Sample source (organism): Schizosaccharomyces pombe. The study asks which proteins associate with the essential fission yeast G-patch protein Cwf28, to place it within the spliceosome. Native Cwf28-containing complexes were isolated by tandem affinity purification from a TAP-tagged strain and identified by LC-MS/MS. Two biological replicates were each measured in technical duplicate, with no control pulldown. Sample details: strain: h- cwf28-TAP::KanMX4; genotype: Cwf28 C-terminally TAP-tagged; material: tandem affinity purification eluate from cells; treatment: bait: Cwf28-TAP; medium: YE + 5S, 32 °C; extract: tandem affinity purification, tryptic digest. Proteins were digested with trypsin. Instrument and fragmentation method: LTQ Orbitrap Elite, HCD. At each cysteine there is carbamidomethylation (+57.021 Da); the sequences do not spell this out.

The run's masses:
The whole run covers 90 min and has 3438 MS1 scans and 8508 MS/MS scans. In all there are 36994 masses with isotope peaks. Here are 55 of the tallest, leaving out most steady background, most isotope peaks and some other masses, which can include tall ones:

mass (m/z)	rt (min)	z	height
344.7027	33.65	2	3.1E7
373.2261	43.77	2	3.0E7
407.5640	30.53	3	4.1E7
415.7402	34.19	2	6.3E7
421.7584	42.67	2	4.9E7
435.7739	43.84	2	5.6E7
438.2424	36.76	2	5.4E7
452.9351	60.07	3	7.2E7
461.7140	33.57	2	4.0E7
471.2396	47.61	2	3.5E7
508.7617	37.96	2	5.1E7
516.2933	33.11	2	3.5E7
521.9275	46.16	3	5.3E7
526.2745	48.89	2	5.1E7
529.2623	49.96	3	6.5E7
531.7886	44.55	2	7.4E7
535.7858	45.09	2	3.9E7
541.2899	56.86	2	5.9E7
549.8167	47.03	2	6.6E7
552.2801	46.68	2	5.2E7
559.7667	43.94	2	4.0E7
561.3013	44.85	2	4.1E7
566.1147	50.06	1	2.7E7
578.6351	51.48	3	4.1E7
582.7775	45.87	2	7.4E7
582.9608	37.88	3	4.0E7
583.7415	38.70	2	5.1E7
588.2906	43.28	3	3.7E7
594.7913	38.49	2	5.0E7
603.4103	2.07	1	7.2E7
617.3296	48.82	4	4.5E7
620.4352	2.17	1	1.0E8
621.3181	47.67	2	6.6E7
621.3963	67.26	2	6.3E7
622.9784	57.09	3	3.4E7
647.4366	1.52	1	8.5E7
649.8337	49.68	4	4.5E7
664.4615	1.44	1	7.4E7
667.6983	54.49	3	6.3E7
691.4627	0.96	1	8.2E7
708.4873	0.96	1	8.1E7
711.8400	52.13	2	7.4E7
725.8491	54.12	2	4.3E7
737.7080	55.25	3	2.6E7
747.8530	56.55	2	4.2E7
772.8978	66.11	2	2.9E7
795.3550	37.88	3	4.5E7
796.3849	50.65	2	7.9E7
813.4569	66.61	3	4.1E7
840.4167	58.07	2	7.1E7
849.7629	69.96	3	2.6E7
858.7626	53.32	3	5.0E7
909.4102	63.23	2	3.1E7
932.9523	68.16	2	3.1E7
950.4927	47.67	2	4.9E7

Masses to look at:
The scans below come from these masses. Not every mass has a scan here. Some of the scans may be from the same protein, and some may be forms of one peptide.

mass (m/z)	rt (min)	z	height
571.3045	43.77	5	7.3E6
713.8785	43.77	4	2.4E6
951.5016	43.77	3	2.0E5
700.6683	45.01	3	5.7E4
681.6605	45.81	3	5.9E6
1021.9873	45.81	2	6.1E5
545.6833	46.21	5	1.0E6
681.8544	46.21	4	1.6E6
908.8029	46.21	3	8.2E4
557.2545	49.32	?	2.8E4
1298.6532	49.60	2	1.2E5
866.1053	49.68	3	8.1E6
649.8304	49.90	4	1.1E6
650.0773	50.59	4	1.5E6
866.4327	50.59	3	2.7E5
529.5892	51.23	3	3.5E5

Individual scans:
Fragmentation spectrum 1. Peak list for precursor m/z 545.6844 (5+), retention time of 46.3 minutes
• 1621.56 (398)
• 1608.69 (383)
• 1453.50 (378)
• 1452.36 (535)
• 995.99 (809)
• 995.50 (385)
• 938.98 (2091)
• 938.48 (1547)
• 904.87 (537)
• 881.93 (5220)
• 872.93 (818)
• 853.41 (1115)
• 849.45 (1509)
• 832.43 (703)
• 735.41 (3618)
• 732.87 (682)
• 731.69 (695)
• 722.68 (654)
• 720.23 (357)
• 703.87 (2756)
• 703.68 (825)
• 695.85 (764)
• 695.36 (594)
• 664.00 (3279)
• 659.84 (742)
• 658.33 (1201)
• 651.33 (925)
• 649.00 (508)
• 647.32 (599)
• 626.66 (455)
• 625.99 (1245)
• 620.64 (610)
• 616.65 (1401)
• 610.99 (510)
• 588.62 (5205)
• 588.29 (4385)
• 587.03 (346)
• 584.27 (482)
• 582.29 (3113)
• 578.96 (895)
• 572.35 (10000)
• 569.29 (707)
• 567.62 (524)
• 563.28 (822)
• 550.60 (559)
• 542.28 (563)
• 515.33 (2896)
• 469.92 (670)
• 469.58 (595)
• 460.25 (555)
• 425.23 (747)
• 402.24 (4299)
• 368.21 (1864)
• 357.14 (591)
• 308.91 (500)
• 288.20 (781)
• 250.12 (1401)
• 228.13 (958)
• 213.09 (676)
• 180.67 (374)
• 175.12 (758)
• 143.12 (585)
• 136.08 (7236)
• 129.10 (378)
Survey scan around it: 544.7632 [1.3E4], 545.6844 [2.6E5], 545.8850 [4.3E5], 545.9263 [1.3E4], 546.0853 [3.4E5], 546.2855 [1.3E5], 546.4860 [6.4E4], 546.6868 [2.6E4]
Identified fragments:
136.08 Y immonium
175.12 y1+
213.09 int PD
228.13 int LN
288.20 y2+
357.14 int PDSG
368.21 y6++
402.24 y3+
425.23 y7++
469.58 b12+++
469.92 b12+++ M+1
515.33 y4+
542.28 precursor-NH3^5
569.29 b15+++
572.35 y5+
584.27 int PDSGLN
588.29 b16+++
588.62 b16+++ M+1
625.99 b17+++
647.32 b11++
651.33 y12-NH3++
659.84 y12++
664.00 b18+++
703.87 b12++
735.41 y6+
832.43 y7-NH3+
849.45 y7+
853.41 b7+
872.93 b16-H2O++
881.93 b16++
938.48 b17++
938.98 b17++ M+1
995.50 b18++
First choice: KETEVHEKPSQLPDSGLNYGLNIR
Confidence: 0.99
From: Pre-mRNA-splicing factor cwf28 (cwf28, O43031)

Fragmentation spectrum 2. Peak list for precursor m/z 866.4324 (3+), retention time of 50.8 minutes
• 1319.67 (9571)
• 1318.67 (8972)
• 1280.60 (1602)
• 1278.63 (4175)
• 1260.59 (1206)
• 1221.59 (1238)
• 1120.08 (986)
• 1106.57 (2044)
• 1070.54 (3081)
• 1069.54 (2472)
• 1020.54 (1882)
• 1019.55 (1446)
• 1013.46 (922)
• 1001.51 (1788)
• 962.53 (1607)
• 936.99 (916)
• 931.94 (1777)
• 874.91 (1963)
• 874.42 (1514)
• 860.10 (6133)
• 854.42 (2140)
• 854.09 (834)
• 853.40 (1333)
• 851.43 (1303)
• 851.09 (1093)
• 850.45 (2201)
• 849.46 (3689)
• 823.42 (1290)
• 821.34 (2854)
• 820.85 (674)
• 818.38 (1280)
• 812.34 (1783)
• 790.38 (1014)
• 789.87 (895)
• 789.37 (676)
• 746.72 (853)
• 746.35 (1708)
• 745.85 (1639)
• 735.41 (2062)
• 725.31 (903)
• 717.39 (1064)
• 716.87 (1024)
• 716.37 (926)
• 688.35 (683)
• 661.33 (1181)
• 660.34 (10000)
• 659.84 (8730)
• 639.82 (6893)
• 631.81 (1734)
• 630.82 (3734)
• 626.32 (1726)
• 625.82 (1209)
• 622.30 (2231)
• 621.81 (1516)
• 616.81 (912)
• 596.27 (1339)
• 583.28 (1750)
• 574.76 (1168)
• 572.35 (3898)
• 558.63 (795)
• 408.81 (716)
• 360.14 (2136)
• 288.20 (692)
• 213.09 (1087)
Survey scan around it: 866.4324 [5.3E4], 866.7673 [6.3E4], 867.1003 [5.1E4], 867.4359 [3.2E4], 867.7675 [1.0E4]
Identified fragments: no ion series assigned
First choice: no reliable match

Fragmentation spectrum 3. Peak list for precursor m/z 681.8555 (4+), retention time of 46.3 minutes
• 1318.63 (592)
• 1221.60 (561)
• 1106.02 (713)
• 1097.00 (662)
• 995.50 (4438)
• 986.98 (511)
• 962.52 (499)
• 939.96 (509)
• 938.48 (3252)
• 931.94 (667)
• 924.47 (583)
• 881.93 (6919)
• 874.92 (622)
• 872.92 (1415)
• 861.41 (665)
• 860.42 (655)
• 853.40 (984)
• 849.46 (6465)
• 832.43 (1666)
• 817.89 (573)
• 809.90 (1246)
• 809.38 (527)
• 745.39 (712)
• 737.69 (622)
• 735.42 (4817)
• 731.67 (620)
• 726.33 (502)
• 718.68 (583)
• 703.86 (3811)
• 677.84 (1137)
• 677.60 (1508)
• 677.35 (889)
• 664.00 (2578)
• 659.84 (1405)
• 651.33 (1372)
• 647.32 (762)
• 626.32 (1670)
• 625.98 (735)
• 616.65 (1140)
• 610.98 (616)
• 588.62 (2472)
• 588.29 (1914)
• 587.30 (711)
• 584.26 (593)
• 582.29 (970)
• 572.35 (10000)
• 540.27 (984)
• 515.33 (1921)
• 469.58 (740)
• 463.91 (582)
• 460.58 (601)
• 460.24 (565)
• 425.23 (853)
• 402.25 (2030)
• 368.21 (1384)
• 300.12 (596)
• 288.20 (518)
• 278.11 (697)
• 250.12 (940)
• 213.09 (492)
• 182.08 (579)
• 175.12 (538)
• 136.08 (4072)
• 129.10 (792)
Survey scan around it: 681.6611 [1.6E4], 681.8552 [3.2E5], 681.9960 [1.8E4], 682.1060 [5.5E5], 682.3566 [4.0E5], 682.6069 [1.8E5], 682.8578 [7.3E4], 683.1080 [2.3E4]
Same neutral mass as scan 1, in a different charge state and at about the same time. Shared peaks include that scan's y3+, y4+, y5+, y6+, y6++, y7+, y7++ and y12++.
Identified fragments:
136.08 Y immonium
175.12 y1+
213.09 int PD
250.12 int NY-CO
278.11 int NY
288.20 y2+
300.12 int PDS
368.21 y6++
402.25 y3+
425.23 y7++
469.58 b12+++
515.33 y4+
540.27 b14+++
572.35 y5+
587.30 b5+
588.29 b16+++
588.62 b16+++ M+1
625.98 b17+++
647.32 b11++
651.33 y12-NH3++
659.84 y12++
664.00 b18+++
677.35 precursor-H2O++++
677.60 precursor-NH3++++
703.86 b12++
735.42 y6+
809.90 b14++
832.43 y7-NH3+
849.46 y7+
853.40 b7+
872.92 b16-H2O++
881.93 b16++
938.48 b17++
986.98 b18-NH3++
995.50 b18++
First choice: KETEVHEKPSQLPDSGLNYGLNIR
Confidence: 0.99
From: Pre-mRNA-splicing factor cwf28 (cwf28, O43031)

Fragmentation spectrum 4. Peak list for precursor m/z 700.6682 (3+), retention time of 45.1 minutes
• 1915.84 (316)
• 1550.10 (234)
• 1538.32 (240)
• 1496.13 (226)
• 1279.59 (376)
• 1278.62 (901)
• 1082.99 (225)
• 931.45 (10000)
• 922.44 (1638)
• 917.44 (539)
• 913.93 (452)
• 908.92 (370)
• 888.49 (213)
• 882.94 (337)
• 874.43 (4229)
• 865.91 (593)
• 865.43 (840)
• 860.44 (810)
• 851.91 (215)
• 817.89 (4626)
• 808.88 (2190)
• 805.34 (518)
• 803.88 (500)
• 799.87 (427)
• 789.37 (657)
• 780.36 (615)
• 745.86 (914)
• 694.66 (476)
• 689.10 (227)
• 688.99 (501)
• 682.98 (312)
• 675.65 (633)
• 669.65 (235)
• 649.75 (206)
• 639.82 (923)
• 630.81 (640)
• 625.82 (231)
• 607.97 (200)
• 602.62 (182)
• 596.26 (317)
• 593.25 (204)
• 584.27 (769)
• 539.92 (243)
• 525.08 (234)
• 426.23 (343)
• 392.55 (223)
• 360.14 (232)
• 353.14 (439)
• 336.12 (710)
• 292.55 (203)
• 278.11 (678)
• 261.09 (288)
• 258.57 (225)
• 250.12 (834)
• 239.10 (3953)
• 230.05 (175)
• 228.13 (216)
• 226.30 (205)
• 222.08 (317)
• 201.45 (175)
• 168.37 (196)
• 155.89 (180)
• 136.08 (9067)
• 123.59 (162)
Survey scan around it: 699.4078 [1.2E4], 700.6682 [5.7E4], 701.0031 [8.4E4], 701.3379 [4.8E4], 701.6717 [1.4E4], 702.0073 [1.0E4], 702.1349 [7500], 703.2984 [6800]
Identified fragments:
136.08 Y immonium
228.13 int LN
239.10 y2+
250.12 int NY-CO
278.11 int NY
336.12 y3-NH3+
353.14 y3+
360.14 b3+
426.23 int PSQL
584.27 int PDSGLN
593.25 y6-NH3+
596.26 b5+
630.81 b11-H2O++
639.82 b11++
694.66 precursor-H2O+++
745.86 b13++
780.36 b14-H2O++
789.37 b14++
805.34 y8-NH3+
808.88 b15-H2O++
817.89 b15++
865.91 b16-NH3++
874.43 b16++
917.44 y9-H2O+
922.44 b17-H2O++
931.45 b17++
1278.62 b11+
First choice: ETEVHEKPSQLPDSGLNYG
Confidence: 0.90
From: Pre-mRNA-splicing factor cwf28 (cwf28, O43031)

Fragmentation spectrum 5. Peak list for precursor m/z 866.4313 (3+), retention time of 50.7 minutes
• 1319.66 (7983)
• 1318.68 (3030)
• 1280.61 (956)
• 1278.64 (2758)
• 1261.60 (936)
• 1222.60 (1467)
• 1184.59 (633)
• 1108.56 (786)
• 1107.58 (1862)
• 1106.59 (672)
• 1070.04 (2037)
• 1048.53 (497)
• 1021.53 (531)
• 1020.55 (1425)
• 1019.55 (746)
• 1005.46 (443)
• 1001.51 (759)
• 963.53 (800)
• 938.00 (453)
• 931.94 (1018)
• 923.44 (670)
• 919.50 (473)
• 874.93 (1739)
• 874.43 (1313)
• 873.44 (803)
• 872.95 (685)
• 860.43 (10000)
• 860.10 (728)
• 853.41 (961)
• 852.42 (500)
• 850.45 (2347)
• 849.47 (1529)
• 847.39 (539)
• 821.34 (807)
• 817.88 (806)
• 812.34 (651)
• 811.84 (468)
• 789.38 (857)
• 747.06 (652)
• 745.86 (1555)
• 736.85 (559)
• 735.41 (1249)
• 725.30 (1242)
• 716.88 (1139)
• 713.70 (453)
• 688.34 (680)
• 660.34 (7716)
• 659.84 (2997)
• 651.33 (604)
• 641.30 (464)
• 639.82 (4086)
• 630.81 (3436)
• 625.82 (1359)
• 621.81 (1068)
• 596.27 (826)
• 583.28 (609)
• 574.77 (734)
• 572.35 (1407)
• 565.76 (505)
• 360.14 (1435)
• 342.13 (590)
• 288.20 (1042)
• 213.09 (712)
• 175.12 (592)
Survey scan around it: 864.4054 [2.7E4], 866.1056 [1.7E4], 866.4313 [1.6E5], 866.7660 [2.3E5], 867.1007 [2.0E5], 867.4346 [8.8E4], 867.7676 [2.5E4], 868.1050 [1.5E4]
Against scan 1, this peptide measures about 127.11 Da lighter. Shared peaks include scan 1's y1+, y2+, y5+ and y6+. Moved by the same mass, divided by the ion's charge: that scan's b18++ to 931.94 (b17++ here).
Identified fragments:
175.12 y1+
213.09 b2-H2O+
288.20 y2+
342.13 b3-H2O+
360.14 b3+
572.35 y5+
574.77 b10-NH3++
583.28 b10++
596.27 b5+
630.81 b11-H2O++
639.82 b11++
651.33 y12-H2O++
660.34 y12++
688.34 b12++
716.88 y13++
725.30 b6+
735.41 y6+
736.85 b13-H2O++
745.86 b13++
789.38 b14++
817.88 b15++
850.45 y7+
853.41 b7+
860.43 precursor-H2O+++
872.95 y16++
873.44 y16++ M+1
874.43 b16++
874.93 b16++ M+1
923.44 b17-NH3++
931.94 b17++
963.53 y8+
1001.51 y18++
1020.55 y9+
1070.04 y19++
1107.58 y10+
1222.60 y11+
1261.60 b11-NH3+
1278.64 b11+
1319.66 y12+
First choice: ETEVHEKPSQLPDSGLN(deam)YGLNIR
Confidence: 0.98
From: Pre-mRNA-splicing factor cwf28 (cwf28, O43031)

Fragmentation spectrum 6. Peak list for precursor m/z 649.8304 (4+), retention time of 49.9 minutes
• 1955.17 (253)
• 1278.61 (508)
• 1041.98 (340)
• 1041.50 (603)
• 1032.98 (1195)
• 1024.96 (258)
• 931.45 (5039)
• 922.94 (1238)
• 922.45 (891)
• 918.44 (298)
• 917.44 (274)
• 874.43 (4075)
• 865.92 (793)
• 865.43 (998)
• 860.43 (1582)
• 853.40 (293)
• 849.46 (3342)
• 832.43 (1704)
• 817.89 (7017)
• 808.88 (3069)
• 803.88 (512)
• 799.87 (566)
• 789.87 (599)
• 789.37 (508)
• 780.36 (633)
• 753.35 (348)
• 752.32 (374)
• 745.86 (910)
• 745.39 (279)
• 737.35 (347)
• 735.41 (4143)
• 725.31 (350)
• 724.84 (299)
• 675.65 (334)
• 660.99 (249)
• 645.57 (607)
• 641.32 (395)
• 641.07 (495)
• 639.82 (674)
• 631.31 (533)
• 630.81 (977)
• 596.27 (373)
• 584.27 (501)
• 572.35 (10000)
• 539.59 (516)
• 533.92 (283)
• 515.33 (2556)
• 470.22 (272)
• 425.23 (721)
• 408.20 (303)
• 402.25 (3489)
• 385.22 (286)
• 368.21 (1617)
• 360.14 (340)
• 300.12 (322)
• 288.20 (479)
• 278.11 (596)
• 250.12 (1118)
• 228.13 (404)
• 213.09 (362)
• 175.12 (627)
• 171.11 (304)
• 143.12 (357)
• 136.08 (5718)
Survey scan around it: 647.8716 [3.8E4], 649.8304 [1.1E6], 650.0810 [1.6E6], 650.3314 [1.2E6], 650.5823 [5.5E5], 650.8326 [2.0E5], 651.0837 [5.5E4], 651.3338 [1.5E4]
Relative to scan 5, this peptide measures about 0.98 Da lighter. Recurring here: scan 5's b13++, b14++, b15++, b16++, y1+, y2+, y5+ and y6+. Shifted by that mass, divided by the ion's charge: that scan's b17++ to 931.45, y7+ to 849.46.
Identified fragments:
136.08 Y immonium
143.12 int GL-CO
171.11 int GL
175.12 y1+
213.09 b2-H2O+
228.13 int LN
250.12 int NY-CO
278.11 int NY
288.20 y2+
300.12 int PDS
360.14 b3+
368.21 y6++
385.22 y3-NH3+
402.25 y3+
425.23 y7++
470.22 int PDSGL
515.33 y4+
572.35 y5+
584.27 int PDSGLN
596.27 b5+
630.81 b11-H2O++
631.31 b11-NH3++
639.82 b11++
645.57 precursor-NH3++++
675.65 b18+++
725.31 b6+
735.41 y6+
737.35 b13-NH3++
745.86 b13++
780.36 b14-H2O++
789.37 b14++
789.87 b14++ M+1
808.88 b15-H2O++
817.89 b15++
832.43 y7-NH3+
849.46 y7+
853.40 b7+
865.43 b16-H2O++
865.92 b16-NH3++
874.43 b16++
922.45 b17-H2O++
922.94 b17-NH3++
931.45 b17++
1032.98 b19-NH3++
1041.50 b19++
First choice: ETEVHEKPSQLPDSGLNYGLNIR
Confidence: 0.99
From: Pre-mRNA-splicing factor cwf28 (cwf28, O43031)

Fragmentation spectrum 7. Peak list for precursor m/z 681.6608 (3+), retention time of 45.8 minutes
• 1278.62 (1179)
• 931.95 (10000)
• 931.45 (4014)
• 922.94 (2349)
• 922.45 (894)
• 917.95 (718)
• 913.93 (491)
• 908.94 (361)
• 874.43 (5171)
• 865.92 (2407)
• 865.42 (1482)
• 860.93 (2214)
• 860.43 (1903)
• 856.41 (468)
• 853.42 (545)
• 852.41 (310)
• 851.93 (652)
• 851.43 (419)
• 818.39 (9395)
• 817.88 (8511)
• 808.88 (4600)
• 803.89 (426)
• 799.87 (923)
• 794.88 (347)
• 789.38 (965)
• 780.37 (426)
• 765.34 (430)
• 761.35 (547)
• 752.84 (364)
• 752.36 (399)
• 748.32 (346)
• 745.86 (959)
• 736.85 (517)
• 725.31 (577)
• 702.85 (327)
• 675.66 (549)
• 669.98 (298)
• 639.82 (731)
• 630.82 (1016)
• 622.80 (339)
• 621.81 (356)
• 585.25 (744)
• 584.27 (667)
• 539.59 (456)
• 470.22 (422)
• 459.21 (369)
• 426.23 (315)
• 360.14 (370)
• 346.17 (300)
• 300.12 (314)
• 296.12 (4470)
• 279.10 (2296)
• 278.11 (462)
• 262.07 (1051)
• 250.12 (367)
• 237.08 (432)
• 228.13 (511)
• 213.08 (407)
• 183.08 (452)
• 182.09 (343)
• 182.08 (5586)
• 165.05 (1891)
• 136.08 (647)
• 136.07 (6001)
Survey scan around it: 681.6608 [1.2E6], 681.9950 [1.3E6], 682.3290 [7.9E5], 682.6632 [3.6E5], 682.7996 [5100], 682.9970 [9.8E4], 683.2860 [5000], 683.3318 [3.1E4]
Against scan 4, this peptide measures about 57.02 Da lighter. Shared peaks include that scan's b3+, b11+, b11++, b13++, b14++, b15++, b16++ and b17++. Shifted by that mass: that scan's y2+ to 182.08 (y1+ here), y3+ to 296.12 (y2+ here).
Identified fragments:
136.07 Y immonium
182.08 y1+
213.08 b2-H2O+
228.13 int LN
279.10 y2-NH3+
296.12 y2+
300.12 int PDS
360.14 b3+
426.23 int PSQL
459.21 b4+
470.22 int PDSGL
584.27 int PDSGLN
630.82 b11-H2O++
639.82 b11++
675.66 precursor-H2O+++
725.31 b6+
736.85 b13-H2O++
745.86 b13++
748.32 y7-NH3+
765.34 y7+
780.37 b14-H2O++
789.38 b14++
808.88 b15-H2O++
817.88 b15++
818.39 b15++ M+1
853.42 b7+
860.43 y8-H2O+
865.42 b16-H2O++
865.92 b16-NH3++
874.43 b16++
922.45 b17-H2O++
922.94 b17-NH3++
931.45 b17++
1278.62 b11+
First choice: ETEVHEKPSQLPDSGLNY
Confidence: 0.99
From: Pre-mRNA-splicing factor cwf28 (cwf28, O43031)

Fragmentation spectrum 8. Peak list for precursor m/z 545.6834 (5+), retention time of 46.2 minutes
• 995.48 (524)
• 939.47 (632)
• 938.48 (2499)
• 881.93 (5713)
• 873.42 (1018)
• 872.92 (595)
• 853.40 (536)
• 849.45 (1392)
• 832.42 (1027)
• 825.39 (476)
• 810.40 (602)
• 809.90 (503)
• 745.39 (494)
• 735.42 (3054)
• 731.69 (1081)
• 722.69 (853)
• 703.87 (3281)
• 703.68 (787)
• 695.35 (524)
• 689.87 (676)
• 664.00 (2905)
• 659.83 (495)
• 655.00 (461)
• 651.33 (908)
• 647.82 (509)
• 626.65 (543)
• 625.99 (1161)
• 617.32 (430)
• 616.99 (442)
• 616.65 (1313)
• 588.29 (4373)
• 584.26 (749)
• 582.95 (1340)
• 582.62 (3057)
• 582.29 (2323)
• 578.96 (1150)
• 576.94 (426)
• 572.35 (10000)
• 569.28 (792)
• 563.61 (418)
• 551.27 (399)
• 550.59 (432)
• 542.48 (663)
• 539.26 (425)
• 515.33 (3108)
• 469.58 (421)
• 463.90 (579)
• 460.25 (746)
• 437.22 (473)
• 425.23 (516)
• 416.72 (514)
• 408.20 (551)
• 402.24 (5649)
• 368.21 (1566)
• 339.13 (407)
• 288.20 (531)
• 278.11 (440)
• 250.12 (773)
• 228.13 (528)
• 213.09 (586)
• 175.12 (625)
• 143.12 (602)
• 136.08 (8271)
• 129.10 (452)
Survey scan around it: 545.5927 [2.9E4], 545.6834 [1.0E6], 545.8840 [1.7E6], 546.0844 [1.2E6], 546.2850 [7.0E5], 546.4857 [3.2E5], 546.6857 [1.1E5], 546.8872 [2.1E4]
Same precursor as scan 1 and at about the same time. Shared peaks include that scan's y3+, y4+, y5+, y6+, y6++, y7+, y7++ and y12++.
Identified fragments:
136.08 Y immonium
175.12 y1+
213.09 int PD
228.13 int LN
250.12 int NY-CO
278.11 int NY
288.20 y2+
368.21 y6++
402.24 y3+
416.72 y7-NH3++
425.23 y7++
469.58 b12+++
515.33 y4+
569.28 b15+++
572.35 y5+
584.26 int PDSGLN
588.29 b16+++
625.99 b17+++
651.33 y12-NH3++
659.83 y12++
664.00 b18+++
695.35 b12-NH3++
703.87 b12++
735.42 y6+
809.90 b14++
810.40 b14++ M+1
832.42 y7-NH3+
849.45 y7+
853.40 b7+
872.92 b16-H2O++
873.42 b16-NH3++
881.93 b16++
938.48 b17++
995.48 b18++
First choice: KETEVHEKPSQLPDSGLNYGLNIR
Confidence: 0.99
From: Pre-mRNA-splicing factor cwf28 (cwf28, O43031)

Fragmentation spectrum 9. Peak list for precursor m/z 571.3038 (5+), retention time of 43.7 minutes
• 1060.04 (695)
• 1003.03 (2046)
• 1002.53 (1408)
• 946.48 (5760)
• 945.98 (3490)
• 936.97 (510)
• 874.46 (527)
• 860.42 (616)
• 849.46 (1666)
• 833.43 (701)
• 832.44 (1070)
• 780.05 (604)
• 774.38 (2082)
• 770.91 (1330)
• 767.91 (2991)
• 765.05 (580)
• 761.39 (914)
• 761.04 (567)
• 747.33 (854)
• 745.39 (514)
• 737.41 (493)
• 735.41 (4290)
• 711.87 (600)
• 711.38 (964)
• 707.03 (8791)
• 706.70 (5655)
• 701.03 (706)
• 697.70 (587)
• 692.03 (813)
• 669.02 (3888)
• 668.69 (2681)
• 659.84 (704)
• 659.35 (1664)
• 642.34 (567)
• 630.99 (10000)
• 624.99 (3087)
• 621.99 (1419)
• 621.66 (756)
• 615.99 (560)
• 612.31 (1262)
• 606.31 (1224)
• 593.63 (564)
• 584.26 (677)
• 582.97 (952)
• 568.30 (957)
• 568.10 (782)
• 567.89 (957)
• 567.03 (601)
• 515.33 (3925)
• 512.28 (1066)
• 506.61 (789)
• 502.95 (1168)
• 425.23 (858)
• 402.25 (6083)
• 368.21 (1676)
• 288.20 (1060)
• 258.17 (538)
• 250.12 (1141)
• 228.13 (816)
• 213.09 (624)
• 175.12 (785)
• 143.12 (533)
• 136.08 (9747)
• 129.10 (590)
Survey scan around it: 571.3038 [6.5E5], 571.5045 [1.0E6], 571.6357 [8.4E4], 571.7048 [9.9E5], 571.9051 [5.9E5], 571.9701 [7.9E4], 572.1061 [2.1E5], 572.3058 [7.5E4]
Compared with scan 3, this peptide measures about 128.09 Da heavier. Recurring here: that scan's y2+, y3+, y4+, y6+, y6++, y7+, y7++ and y12++. Moved by the same mass, divided by the ion's charge: scan 3's b11++ to 711.38 (b12++ here), b12++ to 767.91 (b13++ here), b12+++ to 512.28 (b13+++ here), b14+++ to 582.97 (b15+++ here), b16++ to 945.98 (b17++ here).
Identified fragments:
129.10 b2++
136.08 Y immonium
175.12 y1+
213.09 int PD
228.13 int LN
258.17 y4++
288.20 y2+
368.21 y6++
402.25 y3+
425.23 y7++
512.28 b13+++
515.33 y4+
567.89 precursor-NH3^5
568.10 precursor-NH3^5 M+1
568.30 precursor-NH3^5 M+2
582.97 b15+++
630.99 b17+++
659.84 y12++
668.69 b18+++
669.02 b18+++ M+1
706.70 b19+++
707.03 b19+++ M+1
711.38 b12++
735.41 y6+
767.91 b13++
780.05 b21+++
832.44 y7-NH3+
849.46 y7+
936.97 b17-H2O++
945.98 b17++
946.48 b17++ M+1
1002.53 b18++
1003.03 b18++ M+1
First choice: KKETEVHEKPSQLPDSGLNYGLNIR
Confidence: 0.99
From: Pre-mRNA-splicing factor cwf28 (cwf28, O43031)

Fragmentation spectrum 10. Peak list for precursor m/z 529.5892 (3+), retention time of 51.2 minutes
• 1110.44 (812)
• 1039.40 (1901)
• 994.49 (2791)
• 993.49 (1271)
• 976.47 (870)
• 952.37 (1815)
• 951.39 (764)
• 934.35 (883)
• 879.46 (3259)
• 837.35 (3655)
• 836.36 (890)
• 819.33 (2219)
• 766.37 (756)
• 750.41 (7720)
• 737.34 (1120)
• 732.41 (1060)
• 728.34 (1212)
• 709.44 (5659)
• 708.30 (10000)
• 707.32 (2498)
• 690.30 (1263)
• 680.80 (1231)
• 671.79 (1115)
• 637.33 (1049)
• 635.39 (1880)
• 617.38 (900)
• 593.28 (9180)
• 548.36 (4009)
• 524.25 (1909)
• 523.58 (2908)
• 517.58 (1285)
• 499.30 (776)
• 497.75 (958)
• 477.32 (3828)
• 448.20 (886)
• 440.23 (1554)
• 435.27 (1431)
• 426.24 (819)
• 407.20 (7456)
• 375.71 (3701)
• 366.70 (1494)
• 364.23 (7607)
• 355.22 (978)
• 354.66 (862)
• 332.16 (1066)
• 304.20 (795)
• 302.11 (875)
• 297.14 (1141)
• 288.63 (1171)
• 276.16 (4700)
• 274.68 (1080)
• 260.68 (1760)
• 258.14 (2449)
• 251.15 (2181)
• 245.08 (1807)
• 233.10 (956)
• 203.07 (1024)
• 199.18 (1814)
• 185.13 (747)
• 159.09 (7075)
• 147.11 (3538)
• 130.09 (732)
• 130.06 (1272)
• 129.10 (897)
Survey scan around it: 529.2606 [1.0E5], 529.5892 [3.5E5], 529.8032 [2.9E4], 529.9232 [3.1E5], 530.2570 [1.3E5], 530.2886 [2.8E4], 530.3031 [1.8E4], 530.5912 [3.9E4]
Identified fragments:
129.10 y1-H2O+
130.09 y1-NH3+
147.11 y1+
159.09 W immonium
185.13 int IA
199.18 a2+
203.07 int SD
245.08 int DE
251.15 int IH
258.14 y2-H2O+
274.68 b5++
276.16 y2+
288.63 y4-NH3++
297.14 y4++
302.11 int N(deam)W
354.66 y5++
364.23 b3+
366.70 b7-H2O++
375.71 b7++
407.20 y3+
435.27 int IHIA
440.23 b8++
477.32 b4+
497.75 b9++
523.58 precursor-H2O+++
548.36 b5+
593.28 y4+
617.38 b6-H2O+
635.39 b6+
671.79 y11-H2O++
690.30 y5-H2O+
708.30 y5+
732.41 b7-H2O+
737.34 y12++
750.41 b7+
819.33 y6-H2O+
837.35 y6+
879.46 b8+
934.35 y7-H2O+
952.37 y7+
976.47 b9-H2O+
994.49 b9+
1039.40 y8+
1110.44 y9+
First choice: IIHIASDEN(deam)WMEK
Confidence: 0.99
From: Pre-mRNA-splicing factor cwf28 (cwf28, O43031)

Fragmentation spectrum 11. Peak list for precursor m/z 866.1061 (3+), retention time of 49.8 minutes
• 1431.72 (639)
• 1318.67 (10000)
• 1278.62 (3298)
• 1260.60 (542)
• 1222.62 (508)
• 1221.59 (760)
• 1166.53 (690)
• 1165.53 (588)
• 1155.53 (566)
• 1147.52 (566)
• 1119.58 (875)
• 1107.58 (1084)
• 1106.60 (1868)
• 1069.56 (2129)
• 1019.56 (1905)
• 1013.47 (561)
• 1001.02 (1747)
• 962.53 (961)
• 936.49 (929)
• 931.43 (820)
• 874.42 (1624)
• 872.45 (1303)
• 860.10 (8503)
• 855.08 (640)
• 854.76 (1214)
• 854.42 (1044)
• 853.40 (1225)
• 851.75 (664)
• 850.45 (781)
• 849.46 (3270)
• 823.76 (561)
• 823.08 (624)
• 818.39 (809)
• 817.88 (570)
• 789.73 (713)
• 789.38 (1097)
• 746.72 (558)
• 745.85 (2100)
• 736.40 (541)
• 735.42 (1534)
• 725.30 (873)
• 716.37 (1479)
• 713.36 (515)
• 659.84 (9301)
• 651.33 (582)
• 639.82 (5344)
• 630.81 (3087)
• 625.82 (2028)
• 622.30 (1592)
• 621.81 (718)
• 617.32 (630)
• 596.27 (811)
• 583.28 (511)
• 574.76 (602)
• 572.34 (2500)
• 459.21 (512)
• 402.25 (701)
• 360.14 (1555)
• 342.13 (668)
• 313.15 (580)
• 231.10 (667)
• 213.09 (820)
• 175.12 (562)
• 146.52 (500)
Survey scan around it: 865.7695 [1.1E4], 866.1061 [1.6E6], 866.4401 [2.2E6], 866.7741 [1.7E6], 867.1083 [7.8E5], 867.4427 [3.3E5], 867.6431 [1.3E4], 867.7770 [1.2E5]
Same neutral mass as scan 6, in a different charge state and at about the same time. The peaks in common include that scan's b14++, b15++, b16++, y1+, y3+, y5+, y6+ and y7+.
Identified fragments:
175.12 y1+
213.09 b2-H2O+
231.10 b2+
313.15 int PSQ
342.13 b3-H2O+
360.14 b3+
402.25 y3+
459.21 b4+
572.34 y5+
574.76 b10-NH3++
583.28 b10++
596.27 b5+
630.81 b11-H2O++
639.82 b11++
651.33 y12-NH3++
659.84 y12++
716.37 y13++
725.30 b6+
735.42 y6+
745.85 b13++
789.38 b14++
817.88 b15++
818.39 b15++ M+1
849.46 y7+
853.40 b7+
860.10 precursor-H2O+++
872.45 y16++
874.42 b16++
936.49 y17++
962.53 y8+
1001.02 y18++
1019.56 y9+
1069.56 y19++
1106.60 y10+
1147.52 b10-H2O+
1165.53 b10+
1166.53 b10+ M+1
1260.60 b11-H2O+
1278.62 b11+
1318.67 y12+
First choice: ETEVHEKPSQLPDSGLNYGLNIR
Confidence: 0.99
From: Pre-mRNA-splicing factor cwf28 (cwf28, O43031)

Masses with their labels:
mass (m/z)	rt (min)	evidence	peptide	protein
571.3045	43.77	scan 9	KKETEVHEKPSQLPDSGLNYGLNIR	cwf28
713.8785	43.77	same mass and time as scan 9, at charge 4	KKETEVHEKPSQLPDSGLNYGLNIR	cwf28
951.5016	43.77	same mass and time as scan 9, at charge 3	KKETEVHEKPSQLPDSGLNYGLNIR	cwf28
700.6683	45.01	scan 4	ETEVHEKPSQLPDSGLNYG	cwf28
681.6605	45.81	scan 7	ETEVHEKPSQLPDSGLNY	cwf28
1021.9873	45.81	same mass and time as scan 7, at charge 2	ETEVHEKPSQLPDSGLNY	cwf28
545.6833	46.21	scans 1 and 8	KETEVHEKPSQLPDSGLNYGLNIR	cwf28
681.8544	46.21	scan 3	KETEVHEKPSQLPDSGLNYGLNIR	cwf28
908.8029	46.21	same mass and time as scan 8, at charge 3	KETEVHEKPSQLPDSGLNYGLNIR	cwf28
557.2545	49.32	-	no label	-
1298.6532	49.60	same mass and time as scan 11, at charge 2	ETEVHEKPSQLPDSGLNYGLNIR	cwf28
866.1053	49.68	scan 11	ETEVHEKPSQLPDSGLNYGLNIR	cwf28
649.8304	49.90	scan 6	ETEVHEKPSQLPDSGLNYGLNIR	cwf28
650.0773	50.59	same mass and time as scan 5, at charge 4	ETEVHEKPSQLPDSGLN(deam)YGLNIR	cwf28
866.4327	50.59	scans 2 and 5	ETEVHEKPSQLPDSGLN(deam)YGLNIR	cwf28
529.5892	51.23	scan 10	IIHIASDEN(deam)WMEK	cwf28

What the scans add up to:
- Scans 1, 3, 4, 5, 6, 7, 8, 9, 10 and 11: 6 peptides of Pre-mRNA-splicing factor cwf28 (cwf28, O43031). These scans cover residues 55-67 and 74-98 of its 381 residues.